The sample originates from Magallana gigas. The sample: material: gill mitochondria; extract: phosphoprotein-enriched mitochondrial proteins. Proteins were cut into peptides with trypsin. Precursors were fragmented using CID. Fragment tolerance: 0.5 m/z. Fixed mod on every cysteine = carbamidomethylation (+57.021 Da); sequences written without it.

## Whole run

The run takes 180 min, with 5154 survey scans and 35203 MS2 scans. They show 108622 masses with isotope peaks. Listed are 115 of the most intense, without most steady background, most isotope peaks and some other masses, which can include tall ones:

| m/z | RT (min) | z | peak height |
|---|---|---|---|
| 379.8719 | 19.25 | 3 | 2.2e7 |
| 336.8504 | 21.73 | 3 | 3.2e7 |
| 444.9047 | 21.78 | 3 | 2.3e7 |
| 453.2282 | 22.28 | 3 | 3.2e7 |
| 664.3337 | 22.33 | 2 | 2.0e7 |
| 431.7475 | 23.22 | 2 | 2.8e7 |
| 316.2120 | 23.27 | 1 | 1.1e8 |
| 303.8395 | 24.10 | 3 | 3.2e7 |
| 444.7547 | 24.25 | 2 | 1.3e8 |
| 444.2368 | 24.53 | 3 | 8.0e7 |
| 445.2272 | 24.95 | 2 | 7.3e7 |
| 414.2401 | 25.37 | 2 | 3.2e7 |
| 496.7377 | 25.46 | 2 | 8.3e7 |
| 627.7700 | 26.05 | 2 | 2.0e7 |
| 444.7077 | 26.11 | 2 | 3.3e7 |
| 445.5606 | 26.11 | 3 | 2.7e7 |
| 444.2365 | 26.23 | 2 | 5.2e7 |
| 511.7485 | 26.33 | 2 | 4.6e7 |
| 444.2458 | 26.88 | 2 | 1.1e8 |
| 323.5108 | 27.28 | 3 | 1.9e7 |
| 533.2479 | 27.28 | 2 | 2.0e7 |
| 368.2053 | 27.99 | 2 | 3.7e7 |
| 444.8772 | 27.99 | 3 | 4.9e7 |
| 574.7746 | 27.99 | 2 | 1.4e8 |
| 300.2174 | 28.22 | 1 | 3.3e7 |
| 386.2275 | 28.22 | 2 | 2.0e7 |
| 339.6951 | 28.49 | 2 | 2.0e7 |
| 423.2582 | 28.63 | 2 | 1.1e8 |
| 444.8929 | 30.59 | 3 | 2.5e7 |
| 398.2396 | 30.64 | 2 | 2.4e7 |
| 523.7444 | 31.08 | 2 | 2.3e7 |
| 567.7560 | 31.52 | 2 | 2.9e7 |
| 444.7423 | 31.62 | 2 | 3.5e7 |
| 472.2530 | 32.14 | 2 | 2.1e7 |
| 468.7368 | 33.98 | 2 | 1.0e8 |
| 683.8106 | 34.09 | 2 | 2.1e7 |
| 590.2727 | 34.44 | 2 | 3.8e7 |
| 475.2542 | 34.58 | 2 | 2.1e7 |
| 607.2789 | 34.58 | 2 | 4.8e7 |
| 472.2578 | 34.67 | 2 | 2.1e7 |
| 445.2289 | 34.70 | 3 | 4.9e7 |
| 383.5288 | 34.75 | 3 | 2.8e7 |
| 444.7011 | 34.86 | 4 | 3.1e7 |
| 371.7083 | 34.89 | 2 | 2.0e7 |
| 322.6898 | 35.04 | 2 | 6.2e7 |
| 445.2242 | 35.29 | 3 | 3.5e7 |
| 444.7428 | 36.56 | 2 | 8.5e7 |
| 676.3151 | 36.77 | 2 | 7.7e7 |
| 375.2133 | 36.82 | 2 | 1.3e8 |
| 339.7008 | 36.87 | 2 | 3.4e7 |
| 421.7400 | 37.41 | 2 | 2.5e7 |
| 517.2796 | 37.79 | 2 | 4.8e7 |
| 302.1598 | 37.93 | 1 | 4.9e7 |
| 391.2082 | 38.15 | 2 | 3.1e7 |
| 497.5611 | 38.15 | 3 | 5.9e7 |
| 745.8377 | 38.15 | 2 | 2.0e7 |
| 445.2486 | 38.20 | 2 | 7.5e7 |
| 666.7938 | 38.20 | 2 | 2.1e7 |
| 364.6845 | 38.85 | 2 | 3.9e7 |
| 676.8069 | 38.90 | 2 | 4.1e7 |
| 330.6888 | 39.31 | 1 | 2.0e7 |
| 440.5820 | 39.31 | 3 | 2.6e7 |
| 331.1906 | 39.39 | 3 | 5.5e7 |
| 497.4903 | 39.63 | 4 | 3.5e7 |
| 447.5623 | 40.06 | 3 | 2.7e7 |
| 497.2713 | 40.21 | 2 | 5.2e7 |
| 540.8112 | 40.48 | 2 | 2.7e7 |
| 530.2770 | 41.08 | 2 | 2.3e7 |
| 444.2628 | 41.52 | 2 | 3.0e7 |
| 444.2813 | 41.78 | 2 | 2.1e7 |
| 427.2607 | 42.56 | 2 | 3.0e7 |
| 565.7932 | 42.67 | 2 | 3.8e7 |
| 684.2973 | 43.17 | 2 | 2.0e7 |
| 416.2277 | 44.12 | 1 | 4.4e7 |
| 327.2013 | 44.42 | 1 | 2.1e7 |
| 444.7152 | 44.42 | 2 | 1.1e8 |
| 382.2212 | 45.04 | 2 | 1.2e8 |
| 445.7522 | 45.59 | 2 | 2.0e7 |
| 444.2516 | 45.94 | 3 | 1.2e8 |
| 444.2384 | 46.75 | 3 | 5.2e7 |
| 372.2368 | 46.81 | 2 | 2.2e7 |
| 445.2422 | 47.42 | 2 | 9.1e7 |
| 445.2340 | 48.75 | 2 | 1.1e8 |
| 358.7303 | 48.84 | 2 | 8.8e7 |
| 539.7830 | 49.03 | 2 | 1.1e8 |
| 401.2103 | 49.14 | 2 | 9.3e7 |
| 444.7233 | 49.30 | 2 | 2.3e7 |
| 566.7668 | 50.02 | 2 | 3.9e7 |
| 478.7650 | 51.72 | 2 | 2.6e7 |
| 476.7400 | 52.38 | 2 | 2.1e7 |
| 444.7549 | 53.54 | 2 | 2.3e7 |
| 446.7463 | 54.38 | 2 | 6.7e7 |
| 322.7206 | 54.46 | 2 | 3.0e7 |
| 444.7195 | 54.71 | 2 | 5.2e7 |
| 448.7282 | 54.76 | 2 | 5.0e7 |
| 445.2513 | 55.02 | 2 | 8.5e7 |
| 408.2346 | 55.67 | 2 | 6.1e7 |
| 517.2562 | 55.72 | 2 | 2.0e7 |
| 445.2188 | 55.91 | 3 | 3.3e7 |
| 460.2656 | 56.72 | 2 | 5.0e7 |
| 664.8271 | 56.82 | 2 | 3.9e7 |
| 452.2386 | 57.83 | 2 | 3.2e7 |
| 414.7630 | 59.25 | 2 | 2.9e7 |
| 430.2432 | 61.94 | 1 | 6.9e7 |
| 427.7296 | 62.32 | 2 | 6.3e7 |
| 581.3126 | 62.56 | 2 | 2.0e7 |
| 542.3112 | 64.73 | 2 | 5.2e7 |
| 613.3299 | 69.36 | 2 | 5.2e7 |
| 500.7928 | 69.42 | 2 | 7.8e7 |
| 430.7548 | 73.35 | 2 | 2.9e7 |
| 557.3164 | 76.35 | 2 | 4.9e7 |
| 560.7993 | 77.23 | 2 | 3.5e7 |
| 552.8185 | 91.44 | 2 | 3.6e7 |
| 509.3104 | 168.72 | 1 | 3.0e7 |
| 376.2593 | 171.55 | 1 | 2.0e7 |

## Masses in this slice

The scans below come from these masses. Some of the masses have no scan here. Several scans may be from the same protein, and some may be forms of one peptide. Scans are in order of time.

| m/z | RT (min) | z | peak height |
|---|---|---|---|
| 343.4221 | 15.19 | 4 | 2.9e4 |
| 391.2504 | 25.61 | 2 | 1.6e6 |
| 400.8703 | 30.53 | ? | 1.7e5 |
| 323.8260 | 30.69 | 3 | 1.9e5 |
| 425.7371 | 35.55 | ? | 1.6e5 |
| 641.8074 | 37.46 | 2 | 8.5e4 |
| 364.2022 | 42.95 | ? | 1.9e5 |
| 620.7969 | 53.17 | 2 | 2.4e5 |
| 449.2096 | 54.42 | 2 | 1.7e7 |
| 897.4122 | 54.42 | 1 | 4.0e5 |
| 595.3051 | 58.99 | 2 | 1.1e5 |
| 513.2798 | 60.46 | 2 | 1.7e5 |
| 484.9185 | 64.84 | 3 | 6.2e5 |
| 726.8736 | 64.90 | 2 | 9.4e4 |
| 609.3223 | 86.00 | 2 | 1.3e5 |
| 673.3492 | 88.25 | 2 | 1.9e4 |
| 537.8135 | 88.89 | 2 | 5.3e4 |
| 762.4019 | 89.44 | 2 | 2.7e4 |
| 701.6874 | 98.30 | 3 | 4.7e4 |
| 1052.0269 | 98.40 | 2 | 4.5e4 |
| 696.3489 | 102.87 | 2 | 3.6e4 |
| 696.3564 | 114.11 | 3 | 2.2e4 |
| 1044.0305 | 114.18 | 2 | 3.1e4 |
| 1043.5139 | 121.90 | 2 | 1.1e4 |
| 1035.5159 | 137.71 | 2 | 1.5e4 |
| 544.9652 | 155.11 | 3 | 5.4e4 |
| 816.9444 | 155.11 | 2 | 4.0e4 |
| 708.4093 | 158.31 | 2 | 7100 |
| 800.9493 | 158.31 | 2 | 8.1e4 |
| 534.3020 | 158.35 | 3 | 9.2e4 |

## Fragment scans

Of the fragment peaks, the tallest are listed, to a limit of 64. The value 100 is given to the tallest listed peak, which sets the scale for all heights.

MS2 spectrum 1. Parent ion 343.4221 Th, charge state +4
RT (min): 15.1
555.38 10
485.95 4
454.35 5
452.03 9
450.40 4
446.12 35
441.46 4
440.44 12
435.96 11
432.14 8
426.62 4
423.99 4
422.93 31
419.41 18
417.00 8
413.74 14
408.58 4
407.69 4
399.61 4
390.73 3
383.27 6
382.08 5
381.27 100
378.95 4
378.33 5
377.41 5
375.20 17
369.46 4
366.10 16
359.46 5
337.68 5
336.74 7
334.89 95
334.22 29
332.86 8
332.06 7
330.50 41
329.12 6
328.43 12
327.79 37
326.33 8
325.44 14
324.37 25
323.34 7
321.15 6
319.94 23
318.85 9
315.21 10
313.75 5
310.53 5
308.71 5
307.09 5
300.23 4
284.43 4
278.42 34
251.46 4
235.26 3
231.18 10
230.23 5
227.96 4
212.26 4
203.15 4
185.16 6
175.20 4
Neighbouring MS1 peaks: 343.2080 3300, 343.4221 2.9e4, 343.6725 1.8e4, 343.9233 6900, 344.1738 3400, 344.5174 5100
Candidate: DN[+0.9840]NRDTVTAVHK (0.55); alternatively DNN[+0.9840]RDTVTAVHK (0.35)
Same sequence; the site is what is uncertain.
Source protein: Isocitrate dehydrogenase [NAD] subunit, mitochondrial (CGI_10019894, K1Q9G3, Magallana gigas)
Assigned peaks, taking the likeliest candidate: y3 at 383.27 | y4 at 454.35 | y5 at 555.38 | y5++ at 278.42 | y6++ at 327.79 | y8++ at 435.96 | y10+++ at 381.27 | y11+++ at 419.41 | b2 at 231.18

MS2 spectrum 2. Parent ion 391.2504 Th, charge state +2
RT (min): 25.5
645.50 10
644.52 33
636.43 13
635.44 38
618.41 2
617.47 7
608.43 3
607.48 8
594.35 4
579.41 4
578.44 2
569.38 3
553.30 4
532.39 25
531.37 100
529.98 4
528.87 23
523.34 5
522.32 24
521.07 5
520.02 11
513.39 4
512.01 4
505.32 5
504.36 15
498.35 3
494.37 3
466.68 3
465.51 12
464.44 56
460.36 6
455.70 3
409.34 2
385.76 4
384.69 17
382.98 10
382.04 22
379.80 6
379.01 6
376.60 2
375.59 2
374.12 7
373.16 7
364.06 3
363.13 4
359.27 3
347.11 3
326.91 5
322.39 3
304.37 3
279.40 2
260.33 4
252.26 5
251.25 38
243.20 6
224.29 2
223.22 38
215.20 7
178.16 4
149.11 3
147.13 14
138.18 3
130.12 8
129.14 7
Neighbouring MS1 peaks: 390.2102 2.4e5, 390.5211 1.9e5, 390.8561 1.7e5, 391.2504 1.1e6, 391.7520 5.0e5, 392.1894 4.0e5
Candidate: HIASLIK (0.99)
Source protein: 28S ribosomal protein S18c, mitochondrial (A0A8W8IPR2, Magallana gigas)
Assigned peaks: y1 at 147.13 | y2 at 260.33 | y4 at 460.36 | y5 at 531.37 | y6 at 644.52 | b2 at 251.25 | b5 at 522.32 | b6 at 635.44 | y1-H2O at 129.14 | y1-NH3 at 130.12 | y2-NH3 at 243.20 | y5-H2O at 513.39 | b5-H2O at 504.36 | b6-H2O at 617.47 | a2 at 223.22 | b5-H2O iso1 at 505.32 | b5 iso1 at 523.34 | y5 iso1 at 532.39 | b6-H2O iso1 at 618.41 | b6 iso1 at 636.43 | y6 iso1 at 645.50

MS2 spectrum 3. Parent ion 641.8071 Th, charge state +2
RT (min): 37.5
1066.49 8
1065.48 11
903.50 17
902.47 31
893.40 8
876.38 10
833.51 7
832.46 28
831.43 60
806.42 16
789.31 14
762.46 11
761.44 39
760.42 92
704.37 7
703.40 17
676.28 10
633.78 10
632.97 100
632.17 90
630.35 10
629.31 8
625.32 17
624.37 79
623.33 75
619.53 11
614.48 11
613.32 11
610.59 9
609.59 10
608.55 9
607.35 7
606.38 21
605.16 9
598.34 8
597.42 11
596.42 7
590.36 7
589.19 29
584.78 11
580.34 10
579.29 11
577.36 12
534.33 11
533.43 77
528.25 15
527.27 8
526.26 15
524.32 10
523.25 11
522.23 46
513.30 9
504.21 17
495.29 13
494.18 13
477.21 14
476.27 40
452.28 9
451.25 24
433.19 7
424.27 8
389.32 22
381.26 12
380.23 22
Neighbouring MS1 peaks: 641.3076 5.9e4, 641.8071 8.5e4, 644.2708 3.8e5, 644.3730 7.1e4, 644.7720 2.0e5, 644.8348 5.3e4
Candidate: TDYAAGNLSGGQK picked at isotope +1 (0.99)
Source protein: ATP-binding cassette sub-family A member 3 (CGI_10027950, K1QRI0, Magallana gigas)
Assigned peaks: y4 at 389.32 | y5 at 476.27 | y7 at 703.40 | y8 at 760.42 | y9 at 831.43 | y10 at 902.47 | y11 at 1065.48 | y11++ at 533.43 | b3 at 380.23 | b4 at 451.25 | b5 at 522.23 | b6 at 579.29 | b8 at 806.42 | b9 at 893.40 | b4-H2O at 433.19 | b5-H2O at 504.21 | b7-NH3 at 676.28 | b9-NH3 at 876.38 | a5 at 494.18 | precursor-H2O++ at 632.17 | b4 iso1 at 452.28 | y5 iso1 at 477.21 | b5 iso1 at 523.25 | y7 iso1 at 704.37 | y8 iso1 at 761.44 | y9 iso1 at 832.46 | y10 iso1 at 903.50 | y11 iso1 at 1066.49

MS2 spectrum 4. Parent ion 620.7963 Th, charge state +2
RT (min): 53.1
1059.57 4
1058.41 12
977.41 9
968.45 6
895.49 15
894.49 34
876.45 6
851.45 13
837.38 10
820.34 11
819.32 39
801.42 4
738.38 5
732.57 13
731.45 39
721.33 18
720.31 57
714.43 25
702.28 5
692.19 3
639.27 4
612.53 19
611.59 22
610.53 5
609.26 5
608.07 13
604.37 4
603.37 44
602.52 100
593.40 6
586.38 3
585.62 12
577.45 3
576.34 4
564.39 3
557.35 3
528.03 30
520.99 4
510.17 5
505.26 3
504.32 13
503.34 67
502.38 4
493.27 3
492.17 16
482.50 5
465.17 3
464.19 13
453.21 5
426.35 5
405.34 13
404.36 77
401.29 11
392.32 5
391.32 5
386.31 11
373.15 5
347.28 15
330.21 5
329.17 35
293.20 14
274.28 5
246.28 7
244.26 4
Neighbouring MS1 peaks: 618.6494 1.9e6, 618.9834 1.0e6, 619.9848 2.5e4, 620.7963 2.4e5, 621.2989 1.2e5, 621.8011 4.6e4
Candidate: EGCYEVVGTVK (0.99)
Source protein: Putative adenylate kinase 7 (CGI_10017168, K1QJQ6, Magallana gigas)
Assigned peaks: y2 at 246.28 | y4 at 404.36 | y5 at 503.34 | y6 at 602.52 | y7 at 731.45 | y8 at 894.49 | y9++ at 528.03 | b4 at 510.17 | b5 at 639.27 | b6 at 738.38 | b7 at 837.38 | y4-H2O at 386.31 | y7-NH3 at 714.43 | b3-H2O at 329.17 | b4-H2O at 492.17 | b6-H2O at 720.31 | b7-H2O at 819.32 | b9-H2O at 977.41 | y3 or b3 at 347.28 | y4 iso1 at 405.34 | b4-H2O iso1 at 493.27 | y5 iso1 at 504.32 | y6 iso1 at 603.37 | b6-H2O iso1 at 721.33 | y7 iso1 at 732.57 | b7-H2O iso1 at 820.34 | y8 iso1 at 895.49

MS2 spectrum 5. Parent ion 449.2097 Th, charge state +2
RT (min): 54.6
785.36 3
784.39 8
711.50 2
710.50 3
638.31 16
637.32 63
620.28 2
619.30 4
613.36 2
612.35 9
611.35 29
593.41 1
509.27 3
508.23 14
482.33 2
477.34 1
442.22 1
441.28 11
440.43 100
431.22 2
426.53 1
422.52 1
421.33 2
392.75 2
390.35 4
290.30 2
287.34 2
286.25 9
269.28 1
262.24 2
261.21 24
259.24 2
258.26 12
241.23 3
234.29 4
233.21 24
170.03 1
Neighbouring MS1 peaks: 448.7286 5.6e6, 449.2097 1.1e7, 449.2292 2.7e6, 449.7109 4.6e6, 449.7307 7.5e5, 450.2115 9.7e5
Candidate: IFESMDR (0.99)
Source protein: Isocitrate dehydrogenase [NAD] subunit, mitochondrial (CGI_10019894, K1Q9G3, Magallana gigas)
Assigned peaks: y3 at 421.33 | y4 at 508.23 | y5 at 637.32 | y6 at 784.39 | b2 at 261.21 | b3 at 390.35 | b4 at 477.34 | y5-H2O at 619.30 | a2 at 233.21 | precursor-H2O++ at 440.43 | y4 iso1 at 509.27 | y5 iso1 at 638.31 | y6 iso1 at 785.36

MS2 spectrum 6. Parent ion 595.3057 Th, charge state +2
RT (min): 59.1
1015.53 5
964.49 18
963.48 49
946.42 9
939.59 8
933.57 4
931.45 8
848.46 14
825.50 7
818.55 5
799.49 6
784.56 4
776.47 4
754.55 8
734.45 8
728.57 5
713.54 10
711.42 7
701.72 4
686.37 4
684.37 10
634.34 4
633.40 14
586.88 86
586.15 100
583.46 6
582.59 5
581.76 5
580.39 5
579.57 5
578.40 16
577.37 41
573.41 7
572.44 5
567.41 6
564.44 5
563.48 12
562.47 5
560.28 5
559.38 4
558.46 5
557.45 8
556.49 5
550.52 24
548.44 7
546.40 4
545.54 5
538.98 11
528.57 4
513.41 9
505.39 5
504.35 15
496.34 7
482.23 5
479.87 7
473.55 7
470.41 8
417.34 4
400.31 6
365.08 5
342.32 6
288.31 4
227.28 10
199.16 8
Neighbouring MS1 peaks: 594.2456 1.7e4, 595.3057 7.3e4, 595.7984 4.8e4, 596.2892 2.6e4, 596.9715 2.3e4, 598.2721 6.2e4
Candidate: LLDNTESLER (0.99)
Source protein: Vesicle transport through interaction with t-SNAREs homolog 1A (A0A8W8NUM0, Magallana gigas)
Assigned peaks: y3 at 417.34 | y4 at 504.35 | y5 at 633.40 | y6 at 734.45 | y7 at 848.46 | y8 at 963.48 | y9++ at 538.98 | b2 at 227.28 | b3 at 342.32 | b5 at 557.45 | b6 at 686.37 | b9 at 1015.53 | y3-NH3 at 400.31 | y8-NH3 at 946.42 | a2 at 199.16 | precursor-H2O++ at 586.15 | y4 iso1 at 505.39 | y5 iso1 at 634.34 | y8 iso1 at 964.49

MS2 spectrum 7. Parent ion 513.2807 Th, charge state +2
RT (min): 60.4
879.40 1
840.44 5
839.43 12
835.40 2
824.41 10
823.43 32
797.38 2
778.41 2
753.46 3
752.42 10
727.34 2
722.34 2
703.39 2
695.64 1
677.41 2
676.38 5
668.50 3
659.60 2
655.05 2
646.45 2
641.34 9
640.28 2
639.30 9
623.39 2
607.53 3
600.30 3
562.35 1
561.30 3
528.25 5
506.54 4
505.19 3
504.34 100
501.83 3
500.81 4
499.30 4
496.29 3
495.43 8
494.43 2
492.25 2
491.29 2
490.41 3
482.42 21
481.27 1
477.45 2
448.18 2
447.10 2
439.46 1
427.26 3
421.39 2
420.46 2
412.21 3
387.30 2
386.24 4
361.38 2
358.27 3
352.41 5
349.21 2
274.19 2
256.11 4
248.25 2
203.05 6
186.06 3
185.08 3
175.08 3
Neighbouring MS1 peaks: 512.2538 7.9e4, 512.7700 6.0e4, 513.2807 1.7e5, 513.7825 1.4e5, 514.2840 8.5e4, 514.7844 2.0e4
Candidate: TTALEYVTK (0.98)
Source protein: DZIP3-like HEPN domain-containing protein (A0A8W8KEA5, Magallana gigas)
Assigned peaks: y2 at 248.25 | y5 at 639.30 | y6 at 752.42 | y7 at 823.43 | b2 at 203.05 | b2-H2O at 185.08 | b3-H2O at 256.11 | a2 at 175.08 | precursor-H2O++ at 504.34 | y5 iso1 at 640.28 | y6 iso1 at 753.46 | y7 iso1 at 824.41

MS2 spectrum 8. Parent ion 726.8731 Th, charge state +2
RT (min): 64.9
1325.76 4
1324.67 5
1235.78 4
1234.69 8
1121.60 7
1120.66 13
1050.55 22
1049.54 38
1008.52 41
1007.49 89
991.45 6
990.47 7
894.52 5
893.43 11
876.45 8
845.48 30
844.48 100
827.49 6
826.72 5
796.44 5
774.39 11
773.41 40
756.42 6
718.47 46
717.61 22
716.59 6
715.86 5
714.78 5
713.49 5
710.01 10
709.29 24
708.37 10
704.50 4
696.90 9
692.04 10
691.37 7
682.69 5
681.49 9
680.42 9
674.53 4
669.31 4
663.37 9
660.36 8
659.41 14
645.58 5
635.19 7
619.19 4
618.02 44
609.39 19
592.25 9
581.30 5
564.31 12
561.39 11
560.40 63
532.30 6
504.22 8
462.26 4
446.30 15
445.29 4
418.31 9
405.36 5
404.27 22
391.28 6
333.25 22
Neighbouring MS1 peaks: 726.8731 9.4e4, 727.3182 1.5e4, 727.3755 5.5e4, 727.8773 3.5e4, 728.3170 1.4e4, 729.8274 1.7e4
Candidate: AFNLYANVRPCK (0.99)
Source protein: Isocitrate dehydrogenase [NAD] subunit, mitochondrial (CGI_10019894, K1Q9G3, Magallana gigas)
Assigned peaks: y3 at 404.27 | y4 at 560.40 | y5 at 659.41 | y6 at 773.41 | y7 at 844.48 | y8 at 1007.49 | y8++ at 504.22 | y9 at 1120.66 | y10 at 1234.69 | y10++ at 618.02 | y11++ at 691.37 | b3 at 333.25 | b4 at 446.30 | b5 at 609.39 | b6 at 680.42 | b8 at 893.43 | b9 at 1049.54 | y6-NH3 at 756.42 | y7-NH3 at 827.49 | y8-NH3 at 990.47 | b5-NH3 at 592.25 | b6-NH3 at 663.37 | b8-NH3 at 876.45 | a4 at 418.31 | a5 at 581.30 | y3 iso1 at 405.36 | y4 iso1 at 561.39 | y5 iso1 at 660.36 | y6 iso1 at 774.39 | y7 iso1 at 845.48 | b8 iso1 at 894.52 | y8-NH3 iso1 at 991.45 | y8 iso1 at 1008.52 | b9 iso1 at 1050.55 | y9 iso1 at 1121.60 | y10 iso1 at 1235.78

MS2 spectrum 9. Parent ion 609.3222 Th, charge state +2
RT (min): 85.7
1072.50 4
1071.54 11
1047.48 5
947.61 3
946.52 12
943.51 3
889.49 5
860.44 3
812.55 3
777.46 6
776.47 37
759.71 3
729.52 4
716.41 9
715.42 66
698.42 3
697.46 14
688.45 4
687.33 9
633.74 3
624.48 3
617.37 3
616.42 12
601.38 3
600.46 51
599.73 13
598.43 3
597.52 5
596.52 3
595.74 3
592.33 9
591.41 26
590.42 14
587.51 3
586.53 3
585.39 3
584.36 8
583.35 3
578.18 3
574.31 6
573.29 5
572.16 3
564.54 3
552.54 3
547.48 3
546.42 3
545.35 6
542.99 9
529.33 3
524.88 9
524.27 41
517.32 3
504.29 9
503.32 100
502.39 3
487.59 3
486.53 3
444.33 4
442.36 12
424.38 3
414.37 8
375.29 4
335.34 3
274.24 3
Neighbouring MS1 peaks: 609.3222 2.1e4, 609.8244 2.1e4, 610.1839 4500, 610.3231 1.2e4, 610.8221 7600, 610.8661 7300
Candidate: GITGLCIPMQK (0.99)
Source protein: 28S ribosomal protein S18c, mitochondrial (A0A8W8IPR2, Magallana gigas)
Assigned peaks: y4 at 503.32 | y5 at 616.42 | y6 at 776.47 | y7 at 889.49 | y8 at 946.52 | y9 at 1047.48 | y9++ at 524.27 | b5 at 442.36 | b7 at 715.42 | b8 at 812.55 | b9 at 943.51 | b10 at 1071.54 | b5-H2O at 424.38 | b6-H2O at 584.36 | b7-H2O at 697.46 | a6 at 574.31 | precursor-H2O++ at 600.46 | y4 iso1 at 504.29 | b6-H2O iso1 at 585.39 | y5 iso1 at 617.37 | b7-H2O iso1 at 698.42 | b7 iso1 at 716.41 | y6 iso1 at 777.46 | y8 iso1 at 947.61 | b10 iso1 at 1072.50

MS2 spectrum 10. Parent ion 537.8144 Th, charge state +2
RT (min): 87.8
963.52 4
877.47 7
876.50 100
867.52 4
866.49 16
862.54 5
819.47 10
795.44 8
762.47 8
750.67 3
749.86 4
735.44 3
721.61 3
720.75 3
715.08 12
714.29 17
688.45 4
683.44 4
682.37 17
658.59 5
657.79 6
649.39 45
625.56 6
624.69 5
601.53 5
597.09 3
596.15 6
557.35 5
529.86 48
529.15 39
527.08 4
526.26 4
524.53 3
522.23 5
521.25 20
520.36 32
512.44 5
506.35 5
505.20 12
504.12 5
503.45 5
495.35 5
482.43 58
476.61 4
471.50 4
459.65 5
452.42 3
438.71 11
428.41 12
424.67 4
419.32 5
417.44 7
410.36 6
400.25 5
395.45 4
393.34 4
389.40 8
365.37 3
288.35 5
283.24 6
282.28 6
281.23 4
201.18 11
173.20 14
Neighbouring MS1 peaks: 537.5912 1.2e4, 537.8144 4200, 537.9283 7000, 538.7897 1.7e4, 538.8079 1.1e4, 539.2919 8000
Candidate: unknown

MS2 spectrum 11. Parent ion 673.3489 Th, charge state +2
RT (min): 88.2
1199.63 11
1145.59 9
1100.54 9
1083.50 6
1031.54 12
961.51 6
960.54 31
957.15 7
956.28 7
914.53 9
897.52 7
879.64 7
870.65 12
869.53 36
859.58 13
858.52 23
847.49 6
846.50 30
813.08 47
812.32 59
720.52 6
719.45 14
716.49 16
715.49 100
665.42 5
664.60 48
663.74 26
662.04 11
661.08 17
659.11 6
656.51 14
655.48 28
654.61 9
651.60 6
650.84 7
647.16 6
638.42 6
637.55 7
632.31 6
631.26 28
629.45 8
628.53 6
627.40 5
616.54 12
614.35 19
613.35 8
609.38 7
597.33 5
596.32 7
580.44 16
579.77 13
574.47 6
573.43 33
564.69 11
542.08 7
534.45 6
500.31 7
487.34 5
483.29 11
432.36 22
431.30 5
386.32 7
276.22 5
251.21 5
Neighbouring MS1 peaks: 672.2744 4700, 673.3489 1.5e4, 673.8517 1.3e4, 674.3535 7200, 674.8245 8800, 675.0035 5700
Candidate: SLNANMPSVWVK (0.99)
Source protein: Serine incorporator 1 (A0A8W8MVB4, Magallana gigas)
Assigned peaks: y3 at 432.36 | y6 at 715.49 | y7 at 846.50 | y8 at 960.54 | y9 at 1031.54 | y10 at 1145.59 | y10++ at 573.43 | b4 at 386.32 | b5 at 500.31 | b6 at 631.26 | b9 at 914.53 | b10 at 1100.54 | b11 at 1199.63 | b5-NH3 at 483.29 | b6-H2O at 613.35 | b6-NH3 at 614.35 | b9-NH3 at 897.52 | b10-NH3 at 1083.50 | precursor-H2O++ at 664.60 | b6 iso1 at 632.31 | y6 iso1 at 716.49 | y7 iso1 at 847.49 | y8 iso1 at 961.51

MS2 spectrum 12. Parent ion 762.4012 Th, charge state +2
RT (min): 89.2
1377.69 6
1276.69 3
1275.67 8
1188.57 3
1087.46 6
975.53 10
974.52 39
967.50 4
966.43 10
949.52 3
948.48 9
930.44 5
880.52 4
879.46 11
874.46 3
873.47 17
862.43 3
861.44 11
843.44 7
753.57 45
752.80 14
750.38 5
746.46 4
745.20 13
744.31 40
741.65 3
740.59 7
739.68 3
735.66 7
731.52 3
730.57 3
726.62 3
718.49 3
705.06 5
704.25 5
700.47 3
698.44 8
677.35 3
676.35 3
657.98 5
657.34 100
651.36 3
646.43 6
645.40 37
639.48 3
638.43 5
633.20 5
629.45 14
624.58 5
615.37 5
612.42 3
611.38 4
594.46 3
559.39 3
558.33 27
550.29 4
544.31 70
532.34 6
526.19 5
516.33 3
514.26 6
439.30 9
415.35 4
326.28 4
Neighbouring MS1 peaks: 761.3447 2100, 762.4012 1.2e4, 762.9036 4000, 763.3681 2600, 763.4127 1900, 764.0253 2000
Candidate: TFSTLTDLSPNTVK (0.99)
Source protein: Uncharacterized protein (CGI_10005313, K1PXK0, Magallana gigas)
Assigned peaks: y5 at 558.33 | y6 at 645.40 | y8 at 873.47 | y9 at 974.52 | y10++ at 544.31 | y11 at 1188.57 | y12 at 1275.67 | y12++ at 638.43 | b5 at 550.29 | b6 at 651.36 | b8 at 879.46 | b9 at 966.43 | b13 at 1377.69 | y12-H2O++ at 629.45 | b5-H2O at 532.34 | b8-H2O at 861.44 | b9-H2O at 948.48 | precursor-H2O++ at 753.57 | y5 iso1 at 559.39 | y6 iso1 at 646.43 | b8-H2O iso1 at 862.43 | y8 iso1 at 874.46 | b8 iso1 at 880.52 | b9-H2O iso1 at 949.52 | b9 iso1 at 967.50 | y9 iso1 at 975.53 | y12 iso1 at 1276.69

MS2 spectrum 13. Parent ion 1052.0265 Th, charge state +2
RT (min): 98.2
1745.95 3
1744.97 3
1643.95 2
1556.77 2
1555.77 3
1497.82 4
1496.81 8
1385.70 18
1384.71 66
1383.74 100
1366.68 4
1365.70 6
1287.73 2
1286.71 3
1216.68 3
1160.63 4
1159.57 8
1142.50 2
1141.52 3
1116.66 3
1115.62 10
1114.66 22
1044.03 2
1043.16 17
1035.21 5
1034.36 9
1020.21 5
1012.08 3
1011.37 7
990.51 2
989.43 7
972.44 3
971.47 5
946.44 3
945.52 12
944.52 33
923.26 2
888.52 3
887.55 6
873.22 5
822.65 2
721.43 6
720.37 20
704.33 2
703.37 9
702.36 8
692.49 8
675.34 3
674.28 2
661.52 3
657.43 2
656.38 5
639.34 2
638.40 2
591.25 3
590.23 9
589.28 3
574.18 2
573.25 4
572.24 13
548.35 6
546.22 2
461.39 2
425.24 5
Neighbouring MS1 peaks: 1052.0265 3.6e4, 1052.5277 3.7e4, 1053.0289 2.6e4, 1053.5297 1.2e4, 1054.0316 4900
Candidate: QMVTM[+15.9949]IPGDGIGPEISQSVK (0.95)
Source protein: Isocitrate dehydrogenase [NAD] subunit, mitochondrial (CGI_10019894, K1Q9G3, Magallana gigas)
Assigned peaks: y4 at 461.39 | y5 at 548.35 | y6 at 661.52 | y8 at 887.55 | y9 at 944.52 | y11 at 1114.66 | y13 at 1286.71 | y14 at 1383.74 | y15 at 1496.81 | y16++ at 822.65 | y17 at 1744.97 | y17++ at 873.22 | b6 at 720.37 | b9 at 989.43 | b11 at 1159.57 | b12 at 1216.68 | b15 at 1555.77 | y14-H2O at 1365.70 | b5-H2O at 589.28 | b5-NH3 at 590.23 | b6-H2O at 702.36 | b6-NH3 at 703.37 | b9-H2O at 971.47 | b11-H2O at 1141.52 | precursor-H2O++ at 1043.16 | b5-NH3 iso1 at 591.25 | b6-NH3 iso1 at 704.33 | b6 iso1 at 721.43 | y8 iso1 at 888.52 | y9 iso1 at 945.52 | b9 iso1 at 990.51 | y11 iso1 at 1115.62 | b11 iso1 at 1160.63 | y13 iso1 at 1287.73 | y14 iso1 at 1384.71 | y15 iso1 at 1497.82 | b15 iso1 at 1556.77 | y17 iso1 at 1745.95

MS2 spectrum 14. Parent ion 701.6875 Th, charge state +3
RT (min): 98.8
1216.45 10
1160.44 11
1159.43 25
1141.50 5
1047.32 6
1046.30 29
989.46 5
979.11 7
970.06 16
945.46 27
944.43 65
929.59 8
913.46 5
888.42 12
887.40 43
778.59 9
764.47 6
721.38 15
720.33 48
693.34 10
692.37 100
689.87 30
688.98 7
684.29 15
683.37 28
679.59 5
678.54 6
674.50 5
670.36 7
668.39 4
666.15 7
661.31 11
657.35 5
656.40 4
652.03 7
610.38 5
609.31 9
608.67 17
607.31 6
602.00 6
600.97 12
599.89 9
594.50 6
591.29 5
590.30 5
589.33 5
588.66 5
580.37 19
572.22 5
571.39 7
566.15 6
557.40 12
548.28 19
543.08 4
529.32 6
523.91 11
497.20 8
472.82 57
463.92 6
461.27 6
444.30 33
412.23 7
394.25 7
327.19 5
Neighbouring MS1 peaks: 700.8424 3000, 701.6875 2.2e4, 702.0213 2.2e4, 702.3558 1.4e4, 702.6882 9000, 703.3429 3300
Candidate: QMVTM[+15.9949]IPGDGIGPEISQSVK (0.50); alternatively QM[+15.9949]VTMIPGDGIGPEISQSVK (0.40)
Same sequence; the site is what is uncertain.
Source protein: Isocitrate dehydrogenase [NAD] subunit, mitochondrial (CGI_10019894, K1Q9G3, Magallana gigas)
Assigned peaks, taking the likeliest candidate: y4 at 461.27 | y5 at 548.28 | y6 at 661.31 | y8 at 887.40 | y8++ at 444.30 | y9 at 944.43 | y9++ at 472.82 | y10++ at 529.32 | y14++ at 692.37 | b5 at 607.31 | b6 at 720.33 | b9 at 989.46 | b10 at 1046.30 | b10++ at 523.91 | b11 at 1159.43 | b11++ at 580.37 | b12 at 1216.45 | b12++ at 608.67 | b13++ at 657.35 | b15++ at 778.59 | y14-H2O++ at 683.37 | b11-H2O at 1141.50 | b12-H2O++ at 599.89 | b19-H2O++ at 970.06 | b6 iso1 at 721.38 | y8 iso1 at 888.42 | y9 iso1 at 945.46 | b10 iso1 at 1047.32 | b11 iso1 at 1160.44

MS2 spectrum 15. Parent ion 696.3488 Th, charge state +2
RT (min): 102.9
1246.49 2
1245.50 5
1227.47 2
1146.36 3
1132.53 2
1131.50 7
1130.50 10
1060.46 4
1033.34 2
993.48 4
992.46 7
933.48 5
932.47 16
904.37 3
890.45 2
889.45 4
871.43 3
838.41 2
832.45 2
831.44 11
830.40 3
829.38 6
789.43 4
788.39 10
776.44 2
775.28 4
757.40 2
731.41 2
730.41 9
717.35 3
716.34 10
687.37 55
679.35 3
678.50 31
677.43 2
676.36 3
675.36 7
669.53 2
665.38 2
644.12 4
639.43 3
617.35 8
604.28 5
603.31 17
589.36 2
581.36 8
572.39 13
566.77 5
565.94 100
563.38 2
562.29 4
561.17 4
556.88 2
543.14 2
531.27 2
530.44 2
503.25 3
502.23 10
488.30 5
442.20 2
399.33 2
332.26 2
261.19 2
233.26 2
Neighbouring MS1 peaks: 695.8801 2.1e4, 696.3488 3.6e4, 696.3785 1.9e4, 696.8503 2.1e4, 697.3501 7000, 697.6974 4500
Candidate: DDTQTTLEEIVK (0.99)
Source protein: Putative adenylate kinase 7 (CGI_10017168, K1QJQ6, Magallana gigas)
Assigned peaks: y4 at 488.30 | y5 at 617.35 | y6 at 730.41 | y7 at 831.44 | y8 at 932.47 | y9 at 1060.46 | y10++ at 581.36 | b5 at 561.17 | b7 at 775.28 | b8 at 904.37 | b10 at 1146.36 | b11 at 1245.50 | y10-H2O++ at 572.39 | b5-H2O at 543.14 | b6-H2O at 644.12 | b7-H2O at 757.40 | precursor-H2O++ at 687.37 | y6 iso1 at 731.41 | b7 iso1 at 776.44 | y7 iso1 at 832.45 | y8 iso1 at 933.48 | b11 iso1 at 1246.49

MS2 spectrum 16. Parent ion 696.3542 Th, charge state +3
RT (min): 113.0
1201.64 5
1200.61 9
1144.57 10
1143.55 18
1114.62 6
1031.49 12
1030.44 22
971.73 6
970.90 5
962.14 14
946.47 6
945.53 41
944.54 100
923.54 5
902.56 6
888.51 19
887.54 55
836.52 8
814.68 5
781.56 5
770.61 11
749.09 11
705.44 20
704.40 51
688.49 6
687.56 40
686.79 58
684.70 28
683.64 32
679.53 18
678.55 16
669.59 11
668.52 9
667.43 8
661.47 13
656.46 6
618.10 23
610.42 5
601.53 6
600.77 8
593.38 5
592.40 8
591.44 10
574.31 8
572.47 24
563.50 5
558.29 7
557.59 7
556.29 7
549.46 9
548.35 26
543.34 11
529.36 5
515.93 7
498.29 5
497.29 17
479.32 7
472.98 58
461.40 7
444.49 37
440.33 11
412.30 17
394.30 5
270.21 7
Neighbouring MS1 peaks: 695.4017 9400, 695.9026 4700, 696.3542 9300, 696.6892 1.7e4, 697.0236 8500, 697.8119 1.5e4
Compared with scan 13, this peptide measures about 16.00 Da lighter. Recurring here: scan 13's y4, y5, y6, y8, y9 and y11. Shifted by that mass, divided by the ion's charge: scan 13's b6 to 704.40, b11 to 1143.55, b12 to 1200.61, y16++ to 814.68.
Candidate: QMVTMIPGDGIGPEISQSVK (0.99)
Source protein: Isocitrate dehydrogenase [NAD] subunit, mitochondrial (CGI_10019894, K1Q9G3, Magallana gigas)
Assigned peaks: y4 at 461.40 | y5 at 548.35 | y6 at 661.47 | y8 at 887.54 | y8++ at 444.49 | y9 at 944.54 | y9++ at 472.98 | y10++ at 529.36 | y11 at 1114.62 | y15++ at 749.09 | y16++ at 814.68 | b5 at 591.44 | b6 at 704.40 | b10 at 1030.44 | b10++ at 515.93 | b11 at 1143.55 | b11++ at 572.47 | b12 at 1200.61 | b12++ at 600.77 | b15++ at 770.61 | y14-H2O++ at 683.64 | b5-NH3 at 574.31 | b19-H2O++ at 962.14 | y5 iso1 at 549.46 | b6 iso1 at 705.44 | y8 iso1 at 888.51 | y9 iso1 at 945.53 | b10 iso1 at 1031.49 | b11 iso1 at 1144.57 | b12 iso1 at 1201.64

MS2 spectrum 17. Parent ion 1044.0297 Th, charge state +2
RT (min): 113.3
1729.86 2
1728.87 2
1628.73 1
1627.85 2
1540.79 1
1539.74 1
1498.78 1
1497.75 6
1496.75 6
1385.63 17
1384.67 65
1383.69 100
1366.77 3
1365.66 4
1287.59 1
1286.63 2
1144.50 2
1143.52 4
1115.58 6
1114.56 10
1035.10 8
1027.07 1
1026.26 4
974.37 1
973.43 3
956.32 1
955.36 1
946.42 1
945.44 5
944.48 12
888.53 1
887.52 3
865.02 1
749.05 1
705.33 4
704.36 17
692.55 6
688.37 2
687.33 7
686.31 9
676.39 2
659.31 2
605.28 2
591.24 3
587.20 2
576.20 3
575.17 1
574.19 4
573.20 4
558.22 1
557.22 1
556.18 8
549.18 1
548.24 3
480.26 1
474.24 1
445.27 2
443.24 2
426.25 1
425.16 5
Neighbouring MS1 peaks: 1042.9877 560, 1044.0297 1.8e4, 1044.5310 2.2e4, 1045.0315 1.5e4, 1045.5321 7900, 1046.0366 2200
Same neutral mass as scan 16, in a different charge state and at about the same time. Shared peaks include scan 16's b5, b6, b11, y5, y8, y9 and y11.
Candidate: QMVTMIPGDGIGPEISQSVK (0.90)
Source protein: Isocitrate dehydrogenase [NAD] subunit, mitochondrial (CGI_10019894, K1Q9G3, Magallana gigas)
Assigned peaks: y5 at 548.24 | y8 at 887.52 | y9 at 944.48 | y11 at 1114.56 | y13 at 1286.63 | y14 at 1383.69 | y14++ at 692.55 | y15 at 1496.75 | y17 at 1728.87 | b5 at 591.24 | b6 at 704.36 | b9 at 973.43 | b11 at 1143.52 | b15 at 1539.74 | y14-H2O at 1365.66 | b5-H2O at 573.20 | b5-NH3 at 574.19 | b6-H2O at 686.31 | a6 at 676.39 | precursor-H2O++ at 1035.10 | y5 iso1 at 549.18 | b5-NH3 iso1 at 575.17 | b6 iso1 at 705.33 | y8 iso1 at 888.53 | b9 iso1 at 974.37 | b11 iso1 at 1144.50 | y13 iso1 at 1287.59 | y14-H2O iso1 at 1366.77 | y14 iso1 at 1384.67 | y15 iso1 at 1497.75 | b15 iso1 at 1540.79 | y17 iso1 at 1729.86

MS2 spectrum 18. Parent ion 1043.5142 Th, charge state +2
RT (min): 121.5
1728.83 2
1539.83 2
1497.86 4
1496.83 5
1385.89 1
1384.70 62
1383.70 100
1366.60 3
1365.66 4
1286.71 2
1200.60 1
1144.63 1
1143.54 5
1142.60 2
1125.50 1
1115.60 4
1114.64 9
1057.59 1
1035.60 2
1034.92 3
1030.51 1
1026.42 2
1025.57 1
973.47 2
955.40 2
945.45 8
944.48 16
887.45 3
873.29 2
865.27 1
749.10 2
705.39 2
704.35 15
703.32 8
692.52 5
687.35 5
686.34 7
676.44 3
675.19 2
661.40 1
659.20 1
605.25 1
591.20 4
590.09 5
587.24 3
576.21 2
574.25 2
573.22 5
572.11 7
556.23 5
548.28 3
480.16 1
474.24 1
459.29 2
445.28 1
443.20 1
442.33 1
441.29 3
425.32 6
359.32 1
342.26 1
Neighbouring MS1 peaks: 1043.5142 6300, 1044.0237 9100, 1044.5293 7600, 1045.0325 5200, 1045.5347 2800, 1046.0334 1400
Relative to scan 13, the neutral mass is about 17.02 Da lighter. Recurring here: scan 13's y5, y6, y8, y9, y11, y13, y14 and y15. Shifted by that mass: that scan's b6 to 703.32, b11 to 1142.60.
Candidate: [-17.0265]-QM[+15.9949]VTMIPGDGIGPEISQSVK (0.90); alternatively [-17.0265]-QMVTM[+15.9949]IPGDGIGPEISQSVK (0.05)
Same sequence; the site is what is uncertain.
Source protein: Isocitrate dehydrogenase [NAD] subunit, mitochondrial (CGI_10019894, K1Q9G3, Magallana gigas)
Assigned peaks, taking the likeliest candidate: y5 at 548.28 | y6 at 661.40 | y8 at 887.45 | y9 at 944.48 | y11 at 1114.64 | y13 at 1286.71 | y14 at 1383.70 | y14++ at 692.52 | y15 at 1496.83 | y15++ at 749.10 | b5 at 590.09 | b6 at 703.32 | b11 at 1142.60 | y14-H2O at 1365.66 | b4-H2O at 441.29 | b5-H2O at 572.11 | b6-NH3 at 686.34 | b9-NH3 at 955.40 | b11-NH3 at 1125.50 | y9 iso1 at 945.45 | y11 iso1 at 1115.60 | y14 iso1 at 1384.70 | y15 iso1 at 1497.86

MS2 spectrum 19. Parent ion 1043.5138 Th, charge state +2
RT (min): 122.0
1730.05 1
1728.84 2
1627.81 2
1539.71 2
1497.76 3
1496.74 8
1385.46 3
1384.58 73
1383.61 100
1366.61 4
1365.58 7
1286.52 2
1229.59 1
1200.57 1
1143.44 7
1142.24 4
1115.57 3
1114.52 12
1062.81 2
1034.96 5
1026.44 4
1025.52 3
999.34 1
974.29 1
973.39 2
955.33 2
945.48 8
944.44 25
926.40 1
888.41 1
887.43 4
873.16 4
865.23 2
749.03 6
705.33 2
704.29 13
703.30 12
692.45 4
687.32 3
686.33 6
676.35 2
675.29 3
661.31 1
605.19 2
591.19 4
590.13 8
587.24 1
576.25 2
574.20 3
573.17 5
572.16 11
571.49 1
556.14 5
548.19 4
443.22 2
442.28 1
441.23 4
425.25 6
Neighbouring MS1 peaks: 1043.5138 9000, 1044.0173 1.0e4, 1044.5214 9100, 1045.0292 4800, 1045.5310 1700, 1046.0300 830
The same precursor as scan 18. Shared peaks include scan 18's y6, y8, y9, y11, y14, y14++, y15 and y15++.
Candidate: [-17.0265]-QM[+15.9949]VTMIPGDGIGPEISQSVK (0.98)
Source protein: Isocitrate dehydrogenase [NAD] subunit, mitochondrial (CGI_10019894, K1Q9G3, Magallana gigas)
Assigned peaks: y5 at 548.19 | y6 at 661.31 | y8 at 887.43 | y9 at 944.44 | y11 at 1114.52 | y14 at 1383.61 | y14++ at 692.45 | y15 at 1496.74 | y15++ at 749.03 | y17 at 1728.84 | b5 at 590.13 | b6 at 703.30 | y4-H2O at 443.22 | y14-H2O at 1365.58 | b4-H2O at 441.23 | b5-H2O at 572.16 | b6-NH3 at 686.33 | b9-NH3 at 955.33 | a6 at 675.29 | b4-H2O iso1 at 442.28 | b6-NH3 iso1 at 687.32 | y8 iso1 at 888.41 | y9 iso1 at 945.48 | y11 iso1 at 1115.57 | y14 iso1 at 1384.58 | y15 iso1 at 1497.76

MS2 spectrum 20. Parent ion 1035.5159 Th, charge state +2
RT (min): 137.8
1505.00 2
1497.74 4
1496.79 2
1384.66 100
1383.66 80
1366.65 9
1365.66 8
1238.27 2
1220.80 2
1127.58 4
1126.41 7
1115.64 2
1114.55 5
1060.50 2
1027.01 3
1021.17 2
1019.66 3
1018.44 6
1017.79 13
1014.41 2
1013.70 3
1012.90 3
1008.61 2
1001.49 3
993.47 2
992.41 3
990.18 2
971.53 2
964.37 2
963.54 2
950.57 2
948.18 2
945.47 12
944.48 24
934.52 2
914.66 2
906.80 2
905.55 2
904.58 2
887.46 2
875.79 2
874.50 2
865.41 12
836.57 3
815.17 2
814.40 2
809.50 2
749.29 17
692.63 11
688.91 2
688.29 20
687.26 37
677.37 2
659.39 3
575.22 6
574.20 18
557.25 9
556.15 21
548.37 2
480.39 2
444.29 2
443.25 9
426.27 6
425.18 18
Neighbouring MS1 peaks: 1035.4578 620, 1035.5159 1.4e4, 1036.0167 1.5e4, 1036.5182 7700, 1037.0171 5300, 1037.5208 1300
Against scan 19, the neutral mass is about 16.00 Da lighter. Recurring here: scan 19's y8, y9, y11, y14, y14++ and y15++. Moved by the same mass: scan 19's b5 to 574.20, b6 to 687.26.
Candidate: [-17.0265]-QMVTMIPGDGIGPEISQSVK (0.99)
Source protein: Isocitrate dehydrogenase [NAD] subunit, mitochondrial (CGI_10019894, K1Q9G3, Magallana gigas)
Assigned peaks: y8 at 887.46 | y9 at 944.48 | y11 at 1114.55 | y14 at 1383.66 | y14++ at 692.63 | y15++ at 749.29 | y17++ at 865.41 | b5 at 574.20 | b6 at 687.26 | b11 at 1126.41 | y14-H2O at 1365.66 | y14-NH3 at 1366.65 | y18-H2O++ at 905.55 | b4-H2O at 425.18 | b5-H2O at 556.15 | a6 at 659.39 | y4-H2O or b4 at 443.25 | b5 iso1 at 575.22 | b6 iso1 at 688.29 | y9 iso1 at 945.47 | y11 iso1 at 1115.64 | b11 iso1 at 1127.58

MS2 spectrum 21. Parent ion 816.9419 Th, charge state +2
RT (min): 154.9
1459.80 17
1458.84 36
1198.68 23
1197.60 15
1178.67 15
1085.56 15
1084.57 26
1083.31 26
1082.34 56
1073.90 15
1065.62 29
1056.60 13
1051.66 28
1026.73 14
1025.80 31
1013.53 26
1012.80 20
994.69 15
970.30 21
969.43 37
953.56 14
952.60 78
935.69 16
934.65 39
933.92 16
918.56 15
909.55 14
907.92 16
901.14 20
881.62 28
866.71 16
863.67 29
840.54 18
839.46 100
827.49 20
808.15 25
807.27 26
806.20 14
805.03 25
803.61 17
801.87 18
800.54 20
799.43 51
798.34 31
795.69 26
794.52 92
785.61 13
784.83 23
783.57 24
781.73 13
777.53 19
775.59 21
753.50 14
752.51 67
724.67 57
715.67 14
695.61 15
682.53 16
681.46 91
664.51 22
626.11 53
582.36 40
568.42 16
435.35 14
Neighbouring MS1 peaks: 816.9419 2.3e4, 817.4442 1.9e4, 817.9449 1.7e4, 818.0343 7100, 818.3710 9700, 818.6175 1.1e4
Candidate: ANPTALLLSAVM[+15.9949]M[+15.9949]LR (0.99)
Source protein: Isocitrate dehydrogenase [NAD] subunit, mitochondrial (CGI_10019894, K1Q9G3, Magallana gigas)
Assigned peaks: y3 at 435.35 | y4 at 582.36 | y6 at 752.51 | y7 at 839.46 | y8 at 952.60 | y9 at 1065.62 | y10 at 1178.67 | y13++ at 724.67 | y14++ at 781.73 | b6 at 568.42 | b8 at 794.52 | b9 at 881.62 | b11 at 1051.66 | b12 at 1198.68 | b14 at 1458.84 | b8-NH3 at 777.53 | b10-H2O at 934.65 | b7 or y5 at 681.46 | y6 iso1 at 753.50 | b8 iso1 at 795.69 | y7 iso1 at 840.54 | b10-H2O iso1 at 935.69 | y8 iso1 at 953.56 | b14 iso1 at 1459.80

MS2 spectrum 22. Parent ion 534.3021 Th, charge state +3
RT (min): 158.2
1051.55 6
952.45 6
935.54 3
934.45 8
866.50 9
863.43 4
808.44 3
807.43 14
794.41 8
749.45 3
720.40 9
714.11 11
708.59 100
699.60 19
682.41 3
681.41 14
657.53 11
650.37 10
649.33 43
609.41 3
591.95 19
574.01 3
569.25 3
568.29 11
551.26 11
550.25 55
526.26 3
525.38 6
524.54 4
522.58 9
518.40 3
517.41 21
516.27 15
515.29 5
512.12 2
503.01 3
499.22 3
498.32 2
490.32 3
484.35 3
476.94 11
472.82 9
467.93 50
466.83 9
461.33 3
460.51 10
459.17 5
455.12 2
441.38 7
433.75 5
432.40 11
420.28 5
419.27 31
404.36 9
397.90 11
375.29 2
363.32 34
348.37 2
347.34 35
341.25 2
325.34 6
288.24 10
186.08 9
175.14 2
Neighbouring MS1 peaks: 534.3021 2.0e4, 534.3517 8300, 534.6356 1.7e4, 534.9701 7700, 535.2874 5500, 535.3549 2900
Against scan 21, this peptide measures about 31.98 Da lighter. Recurring here: that scan's b6, b8 and b11. Shifted by that mass, divided by the ion's charge: scan 21's y4 to 550.25, y6 to 720.40, y7 to 807.43, y13++ to 708.59.
Candidate: ANPTALLLSAVMMLR (0.99)
Source protein: Isocitrate dehydrogenase [NAD] subunit, mitochondrial (CGI_10019894, K1Q9G3, Magallana gigas)
Assigned peaks: y1 at 175.14 | y2 at 288.24 | y3 at 419.27 | y4 at 550.25 | y5 at 649.33 | y5++ at 325.34 | y6 at 720.40 | y7 at 807.43 | y7++ at 404.36 | y10++ at 574.01 | y11++ at 609.41 | y13++ at 708.59 | b2 at 186.08 | b5 at 455.12 | b6 at 568.29 | b7 at 681.41 | b7++ at 341.25 | b8 at 794.41 | b8++ at 397.90 | b9++ at 441.38 | b10 at 952.45 | b10++ at 476.94 | b11 at 1051.55 | b12++ at 591.95 | b13++ at 657.53 | b14++ at 714.11 | y13-H2O++ at 699.60 | b9-H2O++ at 432.40 | b10-H2O++ at 467.93 | y9++ or b11-H2O++ at 517.41 | y3 iso1 at 420.28 | b6 iso1 at 569.25 | y5 iso1 at 650.37 | b7 iso1 at 682.41 | y7 iso1 at 808.44

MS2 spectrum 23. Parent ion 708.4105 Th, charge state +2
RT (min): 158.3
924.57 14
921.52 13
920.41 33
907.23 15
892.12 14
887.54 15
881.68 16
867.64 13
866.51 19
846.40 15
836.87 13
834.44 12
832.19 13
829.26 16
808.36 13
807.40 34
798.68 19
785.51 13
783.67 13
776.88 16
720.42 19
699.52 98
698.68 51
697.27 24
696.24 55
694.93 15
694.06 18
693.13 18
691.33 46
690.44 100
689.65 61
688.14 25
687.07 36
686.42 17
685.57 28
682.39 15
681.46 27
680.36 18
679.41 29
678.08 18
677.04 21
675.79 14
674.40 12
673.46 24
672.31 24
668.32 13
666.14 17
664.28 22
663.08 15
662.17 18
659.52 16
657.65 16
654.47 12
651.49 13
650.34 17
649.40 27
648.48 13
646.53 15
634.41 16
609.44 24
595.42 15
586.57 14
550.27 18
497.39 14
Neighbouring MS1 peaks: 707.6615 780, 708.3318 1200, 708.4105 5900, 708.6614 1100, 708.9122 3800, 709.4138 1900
Relative to scan 22, this peptide measures about 185.08 Da lighter. The peaks in common include that scan's y4, y5, y6 and y7. Moved by the same mass: scan 22's b11 to 866.51 (b9 here).
Candidate: PTALLLSAVMMLR (0.95)
Source protein: Isocitrate dehydrogenase [NAD] subunit, mitochondrial (CGI_10019894, K1Q9G3, Magallana gigas)
Assigned peaks: y4 at 550.27 | y5 at 649.40 | y6 at 720.42 | y7 at 807.40 | y8 at 920.41 | b7 at 696.24 | b9 at 866.51 | b6 or y11++ at 609.44 | precursor-H2O++ at 699.52 | b7 iso1 at 697.27 | y7 iso1 at 808.36 | b9 iso1 at 867.64 | y8 iso1 at 921.52

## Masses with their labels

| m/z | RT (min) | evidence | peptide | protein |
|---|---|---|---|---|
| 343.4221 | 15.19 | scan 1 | DN[+0.9840]NRDTVTAVHK (site uncertain) | Isocitrate dehydrogenase [NAD] subunit, mitochondrial (K1Q9G3) |
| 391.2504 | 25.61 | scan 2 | HIASLIK | 28S ribosomal protein S18c, mitochondrial (A0A8W8IPR2) |
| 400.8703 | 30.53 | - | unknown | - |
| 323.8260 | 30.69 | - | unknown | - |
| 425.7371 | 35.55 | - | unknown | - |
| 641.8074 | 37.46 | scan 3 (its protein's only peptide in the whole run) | TDYAAGNLSGGQK picked at isotope +1 | ATP-binding cassette sub-family A member 3 (K1QRI0) (rests on one peptide) |
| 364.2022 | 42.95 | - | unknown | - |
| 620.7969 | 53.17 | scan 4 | EGCYEVVGTVK | Putative adenylate kinase 7 (K1QJQ6) |
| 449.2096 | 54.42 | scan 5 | IFESMDR | Isocitrate dehydrogenase [NAD] subunit, mitochondrial (K1Q9G3) |
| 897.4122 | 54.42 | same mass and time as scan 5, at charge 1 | IFESMDR | Isocitrate dehydrogenase [NAD] subunit, mitochondrial (K1Q9G3) |
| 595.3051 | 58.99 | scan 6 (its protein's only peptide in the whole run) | LLDNTESLER | Vesicle transport through interaction with t-SNAREs homolog 1A (A0A8W8NUM0) (rests on one peptide) |
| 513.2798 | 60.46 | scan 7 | TTALEYVTK | DZIP3-like HEPN domain-containing protein (A0A8W8KEA5) |
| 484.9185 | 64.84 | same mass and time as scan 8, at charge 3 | AFNLYANVRPCK | Isocitrate dehydrogenase [NAD] subunit, mitochondrial (K1Q9G3) |
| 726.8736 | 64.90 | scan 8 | AFNLYANVRPCK | Isocitrate dehydrogenase [NAD] subunit, mitochondrial (K1Q9G3) |
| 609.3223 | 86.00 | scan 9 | GITGLCIPMQK | 28S ribosomal protein S18c, mitochondrial (A0A8W8IPR2) |
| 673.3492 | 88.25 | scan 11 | SLNANMPSVWVK | Serine incorporator 1 (A0A8W8MVB4) |
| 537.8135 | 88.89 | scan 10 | unknown | - |
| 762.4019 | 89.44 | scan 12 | TFSTLTDLSPNTVK | Uncharacterized protein (K1PXK0) |
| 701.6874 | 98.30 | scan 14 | QMVTM[+15.9949]IPGDGIGPEISQSVK (site uncertain) | Isocitrate dehydrogenase [NAD] subunit, mitochondrial (K1Q9G3) |
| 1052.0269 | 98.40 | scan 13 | QMVTM[+15.9949]IPGDGIGPEISQSVK | Isocitrate dehydrogenase [NAD] subunit, mitochondrial (K1Q9G3) |
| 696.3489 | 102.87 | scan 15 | DDTQTTLEEIVK | Putative adenylate kinase 7 (K1QJQ6) |
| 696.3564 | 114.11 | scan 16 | QMVTMIPGDGIGPEISQSVK | Isocitrate dehydrogenase [NAD] subunit, mitochondrial (K1Q9G3) |
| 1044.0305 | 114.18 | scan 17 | QMVTMIPGDGIGPEISQSVK | Isocitrate dehydrogenase [NAD] subunit, mitochondrial (K1Q9G3) |
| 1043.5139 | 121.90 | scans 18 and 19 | [-17.0265]-QM[+15.9949]VTMIPGDGIGPEISQSVK | Isocitrate dehydrogenase [NAD] subunit, mitochondrial (K1Q9G3) |
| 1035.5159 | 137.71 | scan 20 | [-17.0265]-QMVTMIPGDGIGPEISQSVK | Isocitrate dehydrogenase [NAD] subunit, mitochondrial (K1Q9G3) |
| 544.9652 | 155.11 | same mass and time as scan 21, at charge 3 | ANPTALLLSAVM[+15.9949]M[+15.9949]LR | Isocitrate dehydrogenase [NAD] subunit, mitochondrial (K1Q9G3) |
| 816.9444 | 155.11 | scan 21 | ANPTALLLSAVM[+15.9949]M[+15.9949]LR | Isocitrate dehydrogenase [NAD] subunit, mitochondrial (K1Q9G3) |
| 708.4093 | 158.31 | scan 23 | PTALLLSAVMMLR | Isocitrate dehydrogenase [NAD] subunit, mitochondrial (K1Q9G3) |
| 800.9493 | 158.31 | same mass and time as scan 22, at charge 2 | ANPTALLLSAVMMLR | Isocitrate dehydrogenase [NAD] subunit, mitochondrial (K1Q9G3) |
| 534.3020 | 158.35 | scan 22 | ANPTALLLSAVMMLR | Isocitrate dehydrogenase [NAD] subunit, mitochondrial (K1Q9G3) |

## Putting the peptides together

- Scans 1, 5, 8, 13, 14, 16, 17, 18, 19, 20, 21, 22 and 23: 6 peptides of Isocitrate dehydrogenase [NAD] subunit, mitochondrial (CGI_10019894, K1Q9G3, Magallana gigas). These scans cover residues 28-47, 80-86, 113-124, 185-196 and 297-311 of its 361 residues.
- Scans 2 and 9: 2 peptides of 28S ribosomal protein S18c, mitochondrial (A0A8W8IPR2, Magallana gigas). These scans cover residues 198-215 of its 244 residues.
- Scans 4 and 15: 2 peptides of Putative adenylate kinase 7 (CGI_10017168, K1QJQ6, Magallana gigas). These scans cover residues 62-72 and 268-279 of its 704 residues.